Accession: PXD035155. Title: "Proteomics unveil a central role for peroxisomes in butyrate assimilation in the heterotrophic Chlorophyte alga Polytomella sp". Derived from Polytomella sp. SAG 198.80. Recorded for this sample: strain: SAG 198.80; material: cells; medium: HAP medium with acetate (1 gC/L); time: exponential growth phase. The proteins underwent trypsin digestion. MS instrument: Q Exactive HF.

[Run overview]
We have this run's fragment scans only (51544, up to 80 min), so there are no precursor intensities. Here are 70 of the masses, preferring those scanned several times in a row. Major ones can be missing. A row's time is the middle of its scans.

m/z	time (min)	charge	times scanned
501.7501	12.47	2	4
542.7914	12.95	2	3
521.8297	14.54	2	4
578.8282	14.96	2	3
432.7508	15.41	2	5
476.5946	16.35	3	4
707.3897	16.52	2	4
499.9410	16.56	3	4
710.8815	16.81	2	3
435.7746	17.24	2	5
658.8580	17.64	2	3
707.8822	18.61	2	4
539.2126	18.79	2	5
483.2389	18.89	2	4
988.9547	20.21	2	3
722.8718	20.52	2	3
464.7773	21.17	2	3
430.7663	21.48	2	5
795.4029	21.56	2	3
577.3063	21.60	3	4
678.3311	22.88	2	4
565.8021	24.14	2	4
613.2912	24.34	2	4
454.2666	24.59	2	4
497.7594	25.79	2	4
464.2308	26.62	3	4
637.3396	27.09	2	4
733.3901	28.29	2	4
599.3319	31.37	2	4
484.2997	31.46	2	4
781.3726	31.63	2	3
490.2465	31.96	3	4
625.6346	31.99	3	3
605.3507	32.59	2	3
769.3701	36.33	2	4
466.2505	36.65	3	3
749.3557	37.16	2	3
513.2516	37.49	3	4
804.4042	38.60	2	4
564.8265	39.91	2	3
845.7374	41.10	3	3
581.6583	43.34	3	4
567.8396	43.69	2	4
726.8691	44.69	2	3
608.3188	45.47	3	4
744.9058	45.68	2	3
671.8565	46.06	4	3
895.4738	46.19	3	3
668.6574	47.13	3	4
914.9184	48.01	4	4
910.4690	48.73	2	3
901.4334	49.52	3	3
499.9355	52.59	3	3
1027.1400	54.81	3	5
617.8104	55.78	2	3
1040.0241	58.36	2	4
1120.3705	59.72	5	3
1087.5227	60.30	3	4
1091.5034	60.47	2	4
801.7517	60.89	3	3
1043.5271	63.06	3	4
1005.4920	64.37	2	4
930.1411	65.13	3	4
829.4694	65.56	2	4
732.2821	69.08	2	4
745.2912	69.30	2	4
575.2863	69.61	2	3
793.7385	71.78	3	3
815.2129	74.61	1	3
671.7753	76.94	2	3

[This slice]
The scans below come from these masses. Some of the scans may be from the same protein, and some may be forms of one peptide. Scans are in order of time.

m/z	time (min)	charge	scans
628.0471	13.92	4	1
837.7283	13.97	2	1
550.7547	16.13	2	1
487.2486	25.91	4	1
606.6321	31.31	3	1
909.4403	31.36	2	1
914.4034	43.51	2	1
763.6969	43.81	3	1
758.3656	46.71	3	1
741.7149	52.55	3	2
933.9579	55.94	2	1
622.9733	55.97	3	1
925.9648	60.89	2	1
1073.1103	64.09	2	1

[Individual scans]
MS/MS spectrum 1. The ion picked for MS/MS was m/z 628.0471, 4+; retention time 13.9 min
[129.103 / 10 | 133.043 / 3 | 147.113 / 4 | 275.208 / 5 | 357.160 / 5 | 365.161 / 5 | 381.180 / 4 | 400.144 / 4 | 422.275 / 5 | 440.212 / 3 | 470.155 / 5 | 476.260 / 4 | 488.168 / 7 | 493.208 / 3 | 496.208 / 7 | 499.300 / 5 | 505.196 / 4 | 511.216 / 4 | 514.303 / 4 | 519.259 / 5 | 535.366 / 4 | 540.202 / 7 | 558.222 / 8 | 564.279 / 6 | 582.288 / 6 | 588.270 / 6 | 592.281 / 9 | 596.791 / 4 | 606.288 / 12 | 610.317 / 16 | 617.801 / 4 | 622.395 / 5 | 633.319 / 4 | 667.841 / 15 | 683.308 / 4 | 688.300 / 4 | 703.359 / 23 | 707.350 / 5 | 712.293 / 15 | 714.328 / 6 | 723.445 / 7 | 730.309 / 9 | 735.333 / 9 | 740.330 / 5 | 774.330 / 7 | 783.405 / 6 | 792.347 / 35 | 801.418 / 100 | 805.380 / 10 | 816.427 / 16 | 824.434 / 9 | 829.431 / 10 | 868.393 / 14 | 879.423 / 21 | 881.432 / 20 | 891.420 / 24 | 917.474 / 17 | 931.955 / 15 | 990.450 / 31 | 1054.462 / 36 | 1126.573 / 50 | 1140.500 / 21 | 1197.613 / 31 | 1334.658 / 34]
Sequences that fit: {"QSSDSAATC[Carbamidomethyl]PVAHASSNDTSLFKK": "firm, 99%"}
Peak identities: 129.10 y1-H2O; 133.04 immonium C(cam); 147.11 y1; 275.21 y2; 357.16 internal C[Carbamidomethyl]PV; 400.14 b4-H2O; 422.28 y3; 476.26 internal PVAHA; 488.17 b5-NH3; 505.20 b5; 535.37 y4; 558.22 b6-H2O; 622.40 y5; 667.84 y12 2+; 683.31 b14-H2O 2+; 703.36 y13 2+; 723.45 y6; 730.31 b8-H2O; 801.42 y15 2+; 881.43 y16 2+; 931.96 y17 2+; 1126.57 y10; 1197.61 y11; 1334.66 y12

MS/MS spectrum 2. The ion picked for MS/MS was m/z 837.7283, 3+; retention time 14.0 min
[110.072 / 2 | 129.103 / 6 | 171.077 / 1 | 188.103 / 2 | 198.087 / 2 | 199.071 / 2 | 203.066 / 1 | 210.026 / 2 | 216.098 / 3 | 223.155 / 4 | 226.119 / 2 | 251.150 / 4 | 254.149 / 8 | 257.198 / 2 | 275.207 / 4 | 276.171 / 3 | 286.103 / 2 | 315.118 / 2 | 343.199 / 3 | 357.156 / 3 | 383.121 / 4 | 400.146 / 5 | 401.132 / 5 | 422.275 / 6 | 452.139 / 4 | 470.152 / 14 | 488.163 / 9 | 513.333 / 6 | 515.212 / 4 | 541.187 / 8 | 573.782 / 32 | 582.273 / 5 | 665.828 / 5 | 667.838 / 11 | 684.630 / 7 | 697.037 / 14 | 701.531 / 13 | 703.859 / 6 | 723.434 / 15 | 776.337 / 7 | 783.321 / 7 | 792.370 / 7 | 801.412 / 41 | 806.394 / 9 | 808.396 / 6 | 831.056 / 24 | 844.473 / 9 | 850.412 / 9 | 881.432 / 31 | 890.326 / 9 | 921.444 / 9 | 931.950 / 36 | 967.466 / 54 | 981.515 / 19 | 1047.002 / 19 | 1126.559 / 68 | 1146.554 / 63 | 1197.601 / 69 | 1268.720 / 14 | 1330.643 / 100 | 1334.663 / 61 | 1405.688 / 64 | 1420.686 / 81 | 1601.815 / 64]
Sequences that fit: {"QSSDSAATC[Carbamidomethyl]PVAHASSNDTSLFKK as its M+2 isotope": "firm, 99%"}
Peak identities: 110.07 immonium H; 129.10 y1-H2O; 188.10 a2; 198.09 b2-H2O; 199.07 b2-NH3; 203.07 internal SD; 216.10 b2; 275.21 y2; 276.17 internal FK; 286.10 b3-NH3; 357.16 internal C[Carbamidomethyl]PV; 400.15 b4-H2O; 401.13 b4-NH3; 422.28 y3; 488.16 b5-NH3; 667.84 y12 2+; 723.43 y6; 801.41 y15 2+; 831.06 p-H2O 3+; 881.43 y16 2+; 890.33 b9-H2O; 931.95 y17 2+; 967.47 y18 2+; 1126.56 y10; 1197.60 y11; 1334.66 y12; 1405.69 y13; 1601.82 y15

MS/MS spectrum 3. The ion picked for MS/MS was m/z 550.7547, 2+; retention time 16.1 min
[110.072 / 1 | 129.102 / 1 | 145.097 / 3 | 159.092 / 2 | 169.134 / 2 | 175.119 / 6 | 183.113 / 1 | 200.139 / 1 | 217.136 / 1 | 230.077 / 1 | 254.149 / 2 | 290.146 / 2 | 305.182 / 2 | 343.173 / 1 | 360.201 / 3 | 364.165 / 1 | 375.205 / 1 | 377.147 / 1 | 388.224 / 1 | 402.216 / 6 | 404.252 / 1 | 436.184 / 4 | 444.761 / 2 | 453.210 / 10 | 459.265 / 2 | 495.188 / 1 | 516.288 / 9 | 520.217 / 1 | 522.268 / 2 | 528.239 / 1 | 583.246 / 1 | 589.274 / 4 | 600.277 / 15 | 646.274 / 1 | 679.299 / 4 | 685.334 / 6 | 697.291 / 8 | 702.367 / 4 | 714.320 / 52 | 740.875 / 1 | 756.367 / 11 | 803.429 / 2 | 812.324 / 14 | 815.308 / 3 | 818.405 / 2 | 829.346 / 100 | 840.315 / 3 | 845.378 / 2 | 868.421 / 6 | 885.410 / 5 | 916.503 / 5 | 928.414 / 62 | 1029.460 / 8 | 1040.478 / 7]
Sequences that fit: {"ATVDNFYDR": "firm, 99%"}
Peak identities: 145.10 a2; 175.12 y1; 230.08 internal DN; 254.15 b3-H2O; 290.15 y2; 377.15 internal DNF; 436.18 y3-NH3; 453.21 y3; 583.25 y4-NH3; 600.28 y4; 697.29 y5-NH3; 714.32 y5; 812.32 y6-NH3; 829.35 y6; 928.41 y7; 1029.46 y8

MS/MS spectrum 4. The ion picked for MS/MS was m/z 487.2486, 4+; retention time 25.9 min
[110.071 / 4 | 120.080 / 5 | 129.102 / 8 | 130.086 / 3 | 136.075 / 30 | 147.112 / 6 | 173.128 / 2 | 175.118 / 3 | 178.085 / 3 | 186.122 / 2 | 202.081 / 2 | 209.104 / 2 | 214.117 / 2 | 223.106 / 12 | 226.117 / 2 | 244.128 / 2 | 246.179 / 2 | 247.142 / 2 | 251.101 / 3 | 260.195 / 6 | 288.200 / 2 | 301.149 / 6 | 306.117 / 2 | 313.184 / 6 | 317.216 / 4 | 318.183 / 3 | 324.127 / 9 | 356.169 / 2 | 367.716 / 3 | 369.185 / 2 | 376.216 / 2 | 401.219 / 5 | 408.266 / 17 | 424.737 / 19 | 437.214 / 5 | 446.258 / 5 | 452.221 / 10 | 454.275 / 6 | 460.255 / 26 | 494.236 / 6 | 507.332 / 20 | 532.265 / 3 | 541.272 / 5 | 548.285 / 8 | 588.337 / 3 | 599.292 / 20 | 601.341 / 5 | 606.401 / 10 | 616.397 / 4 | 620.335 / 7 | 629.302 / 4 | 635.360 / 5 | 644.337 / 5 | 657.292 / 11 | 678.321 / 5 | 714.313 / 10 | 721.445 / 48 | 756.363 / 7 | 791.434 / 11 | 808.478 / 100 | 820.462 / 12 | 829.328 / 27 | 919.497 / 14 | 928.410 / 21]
Sequences that fit: {"KLGGHAAVNAVVDDFYNR": "firm, 99%"}
Peak identities: 110.07 immonium H; 120.08 immonium F; 136.08 immonium Y; 175.12 y1; 247.14 b5 2+; 318.18 b7 2+; 367.72 b8 2+; 424.74 b9 2+; 452.22 y3; 460.26 b10 2+; 599.29 y4; 635.36 b7; 714.31 y5; 919.50 b10; 928.41 y7

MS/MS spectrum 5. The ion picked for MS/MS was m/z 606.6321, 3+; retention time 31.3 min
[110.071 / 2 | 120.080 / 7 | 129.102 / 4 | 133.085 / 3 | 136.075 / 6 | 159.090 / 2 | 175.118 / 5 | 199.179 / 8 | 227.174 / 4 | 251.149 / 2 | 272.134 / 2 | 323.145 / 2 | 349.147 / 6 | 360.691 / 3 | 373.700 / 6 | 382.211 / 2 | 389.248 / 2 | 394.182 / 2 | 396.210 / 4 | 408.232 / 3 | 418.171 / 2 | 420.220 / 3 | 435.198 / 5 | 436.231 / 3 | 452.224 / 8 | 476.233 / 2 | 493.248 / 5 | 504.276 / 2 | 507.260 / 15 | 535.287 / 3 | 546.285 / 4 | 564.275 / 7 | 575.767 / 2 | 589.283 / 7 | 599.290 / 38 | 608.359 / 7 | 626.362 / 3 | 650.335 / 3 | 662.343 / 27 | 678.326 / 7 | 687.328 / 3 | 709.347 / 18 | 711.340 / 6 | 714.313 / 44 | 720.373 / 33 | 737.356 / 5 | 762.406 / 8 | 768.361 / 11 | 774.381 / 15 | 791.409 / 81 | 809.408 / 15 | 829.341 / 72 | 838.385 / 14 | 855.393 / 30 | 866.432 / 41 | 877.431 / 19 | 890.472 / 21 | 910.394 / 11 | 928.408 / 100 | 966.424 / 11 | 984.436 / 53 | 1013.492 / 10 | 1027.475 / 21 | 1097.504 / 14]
Against scan 4, the neutral mass is about 128.09 Da lighter. Shared peaks include that scan's y1, y3, y4, y5 and y7. Shifted by that mass, divided by the ion's charge: that scan's b7 to 507.26 (b6 here), b9 2+ to 360.69 (b8 2+ here), b10 to 791.41 (b9 here), b10 2+ to 396.21 (b9 2+ here).
Sequences that fit: {"LGGHAAVNAVVDDFYNR": "firm, 99%"}
Peak identities: 110.07 immonium H; 120.08 immonium F; 136.08 immonium Y; 175.12 y1; 272.13 y2-NH3; 323.15 internal GGHA; 349.15 y5-NH3 2+; 360.69 b8 2+; 396.21 b9 2+; 408.23 a5; 435.20 y3-NH3; 436.23 b5; 452.22 y3; 507.26 b6; 599.29 y4; 714.31 y5; 720.37 b8; 774.38 b9-NH3; 791.41 b9; 829.34 y6; 890.47 b10; 910.39 y7-H2O; 928.41 y7; 1027.48 y8

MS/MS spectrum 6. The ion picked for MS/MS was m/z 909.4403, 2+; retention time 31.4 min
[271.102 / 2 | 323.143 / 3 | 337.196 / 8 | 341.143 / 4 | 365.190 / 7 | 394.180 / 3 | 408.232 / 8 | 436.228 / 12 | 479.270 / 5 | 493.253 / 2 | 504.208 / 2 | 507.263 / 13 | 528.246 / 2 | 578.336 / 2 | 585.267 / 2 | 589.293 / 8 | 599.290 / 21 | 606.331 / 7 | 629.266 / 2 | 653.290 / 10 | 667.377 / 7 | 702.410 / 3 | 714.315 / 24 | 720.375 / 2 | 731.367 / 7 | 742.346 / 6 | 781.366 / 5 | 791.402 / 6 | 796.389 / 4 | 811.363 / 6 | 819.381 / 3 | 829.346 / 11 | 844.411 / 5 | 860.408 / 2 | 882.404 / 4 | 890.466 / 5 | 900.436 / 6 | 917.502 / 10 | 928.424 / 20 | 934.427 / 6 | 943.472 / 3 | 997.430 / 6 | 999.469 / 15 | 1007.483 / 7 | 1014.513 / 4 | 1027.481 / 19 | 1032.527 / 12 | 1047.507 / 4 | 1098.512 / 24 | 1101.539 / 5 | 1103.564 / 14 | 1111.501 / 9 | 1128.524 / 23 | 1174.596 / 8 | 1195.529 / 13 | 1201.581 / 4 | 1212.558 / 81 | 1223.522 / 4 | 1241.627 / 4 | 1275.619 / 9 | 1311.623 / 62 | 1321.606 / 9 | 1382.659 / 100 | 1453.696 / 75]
Same neutral mass as scan 5, in a different charge state and at about the same time. Recurring here: that scan's b5, b6, b8, b9, y4, y5, y6 and y8.
Sequences that fit: {"LGGHAAVNAVVDDFYNR": "firm, 99%"}
Peak identities: 323.14 internal GGHA; 337.20 a4; 365.19 b4; 408.23 a5; 436.23 b5; 479.27 a6; 507.26 b6; 578.34 a7; 599.29 y4; 606.33 b7; 714.32 y5; 720.38 b8; 791.40 b9; 829.35 y6; 900.44 p-H2O 2+; 1027.48 y8; 1098.51 y9; 1195.53 y10-NH3; 1201.58 b13-H2O; 1212.56 y10; 1311.62 y11; 1382.66 y12; 1453.70 y13

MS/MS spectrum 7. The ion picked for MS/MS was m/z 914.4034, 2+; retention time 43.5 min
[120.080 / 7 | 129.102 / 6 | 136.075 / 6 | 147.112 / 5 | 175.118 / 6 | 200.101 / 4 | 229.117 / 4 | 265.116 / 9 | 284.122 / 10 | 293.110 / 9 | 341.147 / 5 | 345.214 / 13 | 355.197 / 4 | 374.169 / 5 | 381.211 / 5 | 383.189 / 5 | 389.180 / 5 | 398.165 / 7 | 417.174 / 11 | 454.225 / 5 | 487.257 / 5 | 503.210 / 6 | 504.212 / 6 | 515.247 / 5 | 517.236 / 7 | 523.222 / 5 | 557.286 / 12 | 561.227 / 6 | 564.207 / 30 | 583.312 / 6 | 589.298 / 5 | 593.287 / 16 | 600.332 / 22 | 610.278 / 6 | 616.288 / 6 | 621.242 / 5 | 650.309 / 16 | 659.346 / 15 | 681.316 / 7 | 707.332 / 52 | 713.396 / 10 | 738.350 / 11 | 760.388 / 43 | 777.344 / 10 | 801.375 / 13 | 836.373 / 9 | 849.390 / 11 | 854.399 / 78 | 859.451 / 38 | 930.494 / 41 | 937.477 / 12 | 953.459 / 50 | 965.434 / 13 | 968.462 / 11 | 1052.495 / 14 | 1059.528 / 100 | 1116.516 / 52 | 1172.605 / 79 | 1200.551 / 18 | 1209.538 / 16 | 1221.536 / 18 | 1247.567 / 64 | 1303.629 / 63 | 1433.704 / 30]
Sequences that fit: {"QASFM[Oxidation]MYVFGGPDAYK": "firm, 99%"}
Peak identities: 120.08 immonium F; 129.10 y1-H2O; 136.08 immonium Y; 147.11 y1; 200.10 b2; 284.12 internal PDA; 381.21 y3; 417.17 b4-NH3; 517.24 b5-CH4SO; 564.21 b5-NH3; 593.29 y5; 650.31 y6; 707.33 y7; 854.40 y8; 953.46 y9; 1116.52 y10; 1247.57 y11

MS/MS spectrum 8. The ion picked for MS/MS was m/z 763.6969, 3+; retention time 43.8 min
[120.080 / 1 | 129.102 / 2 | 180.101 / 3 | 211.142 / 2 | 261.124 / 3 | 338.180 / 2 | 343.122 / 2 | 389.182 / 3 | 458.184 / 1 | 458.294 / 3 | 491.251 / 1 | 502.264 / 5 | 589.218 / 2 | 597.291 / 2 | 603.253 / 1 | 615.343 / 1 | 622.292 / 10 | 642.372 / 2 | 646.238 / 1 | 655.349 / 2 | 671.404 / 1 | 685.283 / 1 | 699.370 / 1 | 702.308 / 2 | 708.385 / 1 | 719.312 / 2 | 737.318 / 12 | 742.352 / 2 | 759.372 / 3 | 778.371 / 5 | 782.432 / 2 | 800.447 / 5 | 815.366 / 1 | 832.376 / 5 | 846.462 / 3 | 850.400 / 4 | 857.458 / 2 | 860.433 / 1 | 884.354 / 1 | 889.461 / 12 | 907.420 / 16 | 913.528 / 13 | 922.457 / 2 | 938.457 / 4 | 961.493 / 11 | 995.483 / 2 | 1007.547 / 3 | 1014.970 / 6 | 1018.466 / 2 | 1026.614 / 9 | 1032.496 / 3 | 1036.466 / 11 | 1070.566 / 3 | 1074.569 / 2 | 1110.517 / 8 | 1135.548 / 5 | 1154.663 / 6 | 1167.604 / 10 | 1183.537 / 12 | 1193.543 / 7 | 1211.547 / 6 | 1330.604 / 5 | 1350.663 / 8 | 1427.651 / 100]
Sequences that fit: {"IM[Oxidation]ADSSLKPFFEGIDMSTQR": "firm, 99%"}
Peak identities: 120.08 immonium F; 261.12 b2; 491.25 y4; 622.29 y5; 719.31 y6-H2O; 737.32 y6; 778.37 y13 2+; 850.40 y7; 907.42 y8; 1014.97 y18 2+; 1018.47 y9-H2O; 1036.47 y9; 1183.54 y10; 1330.60 y11; 1427.65 y12

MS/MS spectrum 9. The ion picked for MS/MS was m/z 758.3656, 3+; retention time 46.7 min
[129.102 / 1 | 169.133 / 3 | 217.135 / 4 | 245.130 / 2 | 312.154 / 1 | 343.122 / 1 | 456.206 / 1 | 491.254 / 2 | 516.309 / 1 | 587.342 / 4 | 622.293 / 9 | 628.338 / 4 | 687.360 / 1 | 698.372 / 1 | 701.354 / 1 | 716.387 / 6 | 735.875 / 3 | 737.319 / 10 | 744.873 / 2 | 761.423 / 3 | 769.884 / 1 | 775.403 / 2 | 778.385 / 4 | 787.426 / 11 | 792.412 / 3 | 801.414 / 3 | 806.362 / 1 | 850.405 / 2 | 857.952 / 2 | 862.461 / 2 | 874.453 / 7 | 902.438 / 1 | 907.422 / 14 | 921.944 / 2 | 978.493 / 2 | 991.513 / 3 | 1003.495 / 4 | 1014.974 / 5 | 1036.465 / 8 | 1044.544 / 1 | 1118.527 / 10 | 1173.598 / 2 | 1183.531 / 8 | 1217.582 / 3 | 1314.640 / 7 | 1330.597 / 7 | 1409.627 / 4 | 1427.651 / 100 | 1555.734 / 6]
Against scan 8, the neutral mass is about 15.99 Da lighter. Recurring here: scan 8's y6, y7, y8, y9, y10, y11, y12 and y18 2+. Shifted by that mass: scan 8's b2 to 245.13.
Sequences that fit: {"IMADSSLKPFFEGIDMSTQR": "firm, 99%"}
Peak identities: 217.14 a2; 245.13 b2; 491.25 y4; 622.29 y5; 737.32 y6; 850.41 y7; 907.42 y8; 921.94 y16 2+; 1014.97 y18 2+; 1036.47 y9; 1183.53 y10; 1330.60 y11; 1427.65 y12; 1555.73 y13

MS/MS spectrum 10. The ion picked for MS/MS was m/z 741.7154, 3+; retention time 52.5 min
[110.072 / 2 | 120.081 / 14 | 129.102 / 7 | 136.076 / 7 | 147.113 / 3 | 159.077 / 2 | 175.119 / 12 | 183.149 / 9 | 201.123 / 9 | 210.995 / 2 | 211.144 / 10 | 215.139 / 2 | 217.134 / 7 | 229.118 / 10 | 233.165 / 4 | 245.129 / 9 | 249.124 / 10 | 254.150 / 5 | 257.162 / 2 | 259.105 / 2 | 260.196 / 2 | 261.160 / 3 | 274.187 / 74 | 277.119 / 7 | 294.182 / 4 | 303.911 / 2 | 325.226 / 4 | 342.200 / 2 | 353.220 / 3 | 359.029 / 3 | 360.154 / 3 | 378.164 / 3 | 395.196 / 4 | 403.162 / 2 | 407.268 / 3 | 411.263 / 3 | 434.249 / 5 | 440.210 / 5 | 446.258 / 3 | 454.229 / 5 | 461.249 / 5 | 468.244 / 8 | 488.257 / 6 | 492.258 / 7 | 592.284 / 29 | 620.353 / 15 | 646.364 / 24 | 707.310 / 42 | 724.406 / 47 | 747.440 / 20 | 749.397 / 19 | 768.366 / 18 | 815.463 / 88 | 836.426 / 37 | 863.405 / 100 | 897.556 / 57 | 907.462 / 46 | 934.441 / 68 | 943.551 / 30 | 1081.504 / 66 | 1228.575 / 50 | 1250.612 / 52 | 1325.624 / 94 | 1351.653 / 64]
Sequences that fit: {"IMKDPSLIPFFAGVDMASQR": "firm, 99%"}
Peak identities: 120.08 immonium F; 175.12 y1; 217.13 a2; 245.13 b2; 403.16 internal GVDM; 411.26 internal PSLI; 461.25 y4; 488.26 b4; 592.28 y5; 707.31 y6; 863.41 y8; 934.44 y9; 1081.50 y10; 1228.58 y11; 1325.62 y12

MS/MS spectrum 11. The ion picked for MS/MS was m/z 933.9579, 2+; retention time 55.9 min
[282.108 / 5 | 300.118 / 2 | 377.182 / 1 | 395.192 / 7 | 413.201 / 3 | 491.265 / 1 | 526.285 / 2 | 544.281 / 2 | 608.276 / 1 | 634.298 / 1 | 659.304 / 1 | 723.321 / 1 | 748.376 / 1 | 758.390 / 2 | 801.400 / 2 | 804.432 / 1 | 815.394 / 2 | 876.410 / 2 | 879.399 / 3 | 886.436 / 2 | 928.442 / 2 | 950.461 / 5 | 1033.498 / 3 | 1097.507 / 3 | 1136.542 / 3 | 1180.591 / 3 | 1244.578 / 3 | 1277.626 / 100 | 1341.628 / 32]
Sequences that fit: {"DPSLIPFFAGVDM[Oxidation]ASQR": "firm, 99%"}
Peak identities: 282.11 b3-H2O; 300.12 b3; 395.19 b4-H2O; 413.20 b4; 526.29 b5; 544.28 y5-CH4SO; 608.28 y5; 723.32 y6; 879.40 y8; 886.44 y9-CH4SO; 1097.51 y10; 1244.58 y11; 1277.63 y12-CH4SO; 1341.63 y12

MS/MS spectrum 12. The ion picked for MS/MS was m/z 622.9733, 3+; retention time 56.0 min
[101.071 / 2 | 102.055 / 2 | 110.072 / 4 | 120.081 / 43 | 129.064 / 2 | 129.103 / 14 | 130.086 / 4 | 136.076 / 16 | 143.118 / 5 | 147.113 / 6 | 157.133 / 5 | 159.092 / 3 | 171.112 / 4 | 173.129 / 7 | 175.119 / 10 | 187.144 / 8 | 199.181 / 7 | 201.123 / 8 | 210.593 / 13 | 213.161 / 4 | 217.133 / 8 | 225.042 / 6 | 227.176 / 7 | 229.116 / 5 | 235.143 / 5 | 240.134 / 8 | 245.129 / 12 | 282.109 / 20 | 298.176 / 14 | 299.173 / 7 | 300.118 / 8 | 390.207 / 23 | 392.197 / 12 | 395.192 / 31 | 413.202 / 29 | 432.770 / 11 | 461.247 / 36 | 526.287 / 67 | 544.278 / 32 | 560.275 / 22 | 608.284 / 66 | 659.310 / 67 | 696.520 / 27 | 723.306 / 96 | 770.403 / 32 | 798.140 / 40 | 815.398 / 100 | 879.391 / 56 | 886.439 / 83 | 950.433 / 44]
The same neutral mass as scan 11, at another charge and at about the same time. Recurring here: that scan's b3, b4, b5, y5, y6 and y8.
Sequences that fit: {"DPSLIPFFAGVDM[Oxidation]ASQR": "firm, 99%"}
Peak identities: 101.07 immonium Q; 120.08 immonium F; 129.06 internal AG; 173.13 internal SL-CO; 175.12 y1; 199.18 internal LI-CO; 201.12 internal SL; 217.13 internal PF-CO; 227.18 internal LI; 245.13 internal PF; 282.11 b3-H2O; 298.18 internal PSL; 300.12 b3; 390.21 y3; 392.20 internal PFF; 395.19 b4-H2O; 413.20 b4; 461.25 y4; 526.29 b5; 544.28 y5-CH4SO; 608.28 y5; 659.31 y6-CH4SO; 723.31 y6; 770.40 b7; 815.40 y8-CH4SO; 879.39 y8; 886.44 y9-CH4SO; 950.43 y9

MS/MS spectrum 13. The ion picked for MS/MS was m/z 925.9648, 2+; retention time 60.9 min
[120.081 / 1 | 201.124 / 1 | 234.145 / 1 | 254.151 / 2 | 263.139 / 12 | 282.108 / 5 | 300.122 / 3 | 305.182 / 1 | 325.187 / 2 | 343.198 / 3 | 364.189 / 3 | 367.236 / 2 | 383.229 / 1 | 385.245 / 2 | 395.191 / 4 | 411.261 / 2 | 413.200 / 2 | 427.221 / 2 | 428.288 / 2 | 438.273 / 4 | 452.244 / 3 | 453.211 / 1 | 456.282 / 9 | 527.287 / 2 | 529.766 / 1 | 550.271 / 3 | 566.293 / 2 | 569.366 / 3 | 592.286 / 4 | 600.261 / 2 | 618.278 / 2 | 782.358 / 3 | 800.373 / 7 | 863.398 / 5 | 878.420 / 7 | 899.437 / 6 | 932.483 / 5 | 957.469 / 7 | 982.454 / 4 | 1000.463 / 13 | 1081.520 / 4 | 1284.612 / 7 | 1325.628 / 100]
Relative to scan 12, the neutral mass is about 15.98 Da lighter. Shared peaks include that scan's b3 and b4. Shifted by that mass: that scan's y8 to 863.40.
Sequences that fit: {"DPSLIPFFAGVDMASQR": "good, 90%"}
Peak identities: 120.08 immonium F; 201.12 internal SL; 282.11 b3-H2O; 300.12 b3; 395.19 b4-H2O; 411.26 internal PSLI; 413.20 b4; 592.29 y5; 863.40 y8; 1081.52 y10; 1325.63 y12

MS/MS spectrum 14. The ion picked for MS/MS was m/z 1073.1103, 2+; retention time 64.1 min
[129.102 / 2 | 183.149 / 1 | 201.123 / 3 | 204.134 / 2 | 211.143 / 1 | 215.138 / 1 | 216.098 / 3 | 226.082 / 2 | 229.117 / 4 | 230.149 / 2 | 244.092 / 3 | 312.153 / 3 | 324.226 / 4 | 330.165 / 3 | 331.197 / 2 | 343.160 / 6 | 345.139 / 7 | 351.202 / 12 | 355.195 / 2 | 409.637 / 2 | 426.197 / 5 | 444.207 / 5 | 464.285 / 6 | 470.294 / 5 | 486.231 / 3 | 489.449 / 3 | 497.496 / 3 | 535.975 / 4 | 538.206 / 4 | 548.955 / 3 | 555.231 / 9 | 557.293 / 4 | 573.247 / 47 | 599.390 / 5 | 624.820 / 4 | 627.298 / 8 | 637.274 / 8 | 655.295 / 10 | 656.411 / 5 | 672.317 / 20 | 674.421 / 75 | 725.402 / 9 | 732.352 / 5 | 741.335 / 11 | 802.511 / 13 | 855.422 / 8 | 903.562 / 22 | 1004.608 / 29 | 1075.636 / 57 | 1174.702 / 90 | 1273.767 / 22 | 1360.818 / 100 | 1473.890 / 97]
Sequences that fit: {"DLTNEVLSVVATTKPIIFGK": "firm, 99%"}
Peak identities: 129.10 y1-H2O; 183.15 internal PI-CO; 201.12 a2; 204.13 y2; 211.14 internal PI; 215.14 internal LT; 216.10 internal TN; 226.08 internal NE-H2O; 229.12 b2; 230.15 internal TK; 244.09 internal NE; 312.15 b3-H2O; 324.23 internal PII; 330.17 b3; 331.20 internal TTK; 343.16 internal NEV; 345.14 internal TNE; 351.20 y3; 426.20 b4-H2O; 444.21 b4; 464.29 y4; 573.25 b5; 655.30 b6-NH3; 672.32 b6; 674.42 y6; 802.51 y7; 903.56 y8; 1004.61 y9; 1075.64 y10; 1360.82 y13; 1473.89 y14

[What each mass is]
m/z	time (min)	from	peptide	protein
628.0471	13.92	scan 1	QSSDSAATC[Carbamidomethyl]PVAHASSNDTSLFKK	Group 1 truncated hemoglobin (A0A7S0VKG0)
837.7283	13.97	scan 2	QSSDSAATC[Carbamidomethyl]PVAHASSNDTSLFKK as its M+2 isotope	Group 1 truncated hemoglobin (A0A7S0VKG0)
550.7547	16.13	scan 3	ATVDNFYDR	Group 1 truncated hemoglobin (A0A7S0VKG0)
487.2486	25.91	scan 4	KLGGHAAVNAVVDDFYNR	Group 1 truncated hemoglobin (A0A7S0VKG0)
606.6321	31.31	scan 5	LGGHAAVNAVVDDFYNR	Group 1 truncated hemoglobin (A0A7S0VKG0)
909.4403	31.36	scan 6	LGGHAAVNAVVDDFYNR	Group 1 truncated hemoglobin (A0A7S0VKG0)
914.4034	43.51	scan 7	QASFM[Oxidation]MYVFGGPDAYK	Group 1 truncated hemoglobin (A0A7S0VKG0)
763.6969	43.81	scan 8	IM[Oxidation]ADSSLKPFFEGIDMSTQR	Group 1 truncated hemoglobin (A0A7S0VKG0)
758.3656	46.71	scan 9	IMADSSLKPFFEGIDMSTQR	Group 1 truncated hemoglobin (A0A7S0VKG0)
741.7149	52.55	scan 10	IMKDPSLIPFFAGVDMASQR	Group 1 truncated hemoglobin (A0A7S0VKG0)
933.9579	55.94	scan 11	DPSLIPFFAGVDM[Oxidation]ASQR	Group 1 truncated hemoglobin (A0A7S0VKG0)
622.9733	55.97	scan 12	DPSLIPFFAGVDM[Oxidation]ASQR	Group 1 truncated hemoglobin (A0A7S0VKG0)
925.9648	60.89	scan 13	DPSLIPFFAGVDMASQR	Group 1 truncated hemoglobin (A0A7S0VKG0)
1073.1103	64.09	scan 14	DLTNEVLSVVATTKPIIFGK	Group 1 truncated hemoglobin (A0A7S0VKG0)

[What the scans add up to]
- Scans 1, 2, 3, 4, 5, 6, 7, 8, 9, 10, 11, 12, 13 and 14: 9 peptides of Group 1 truncated hemoglobin (PPAR00522_LOCUS21162, A0A7S0VKG0, Polytomella parva). These scans cover residues 8-68, 71-86, 127-146 and 165-193 of its 286 residues.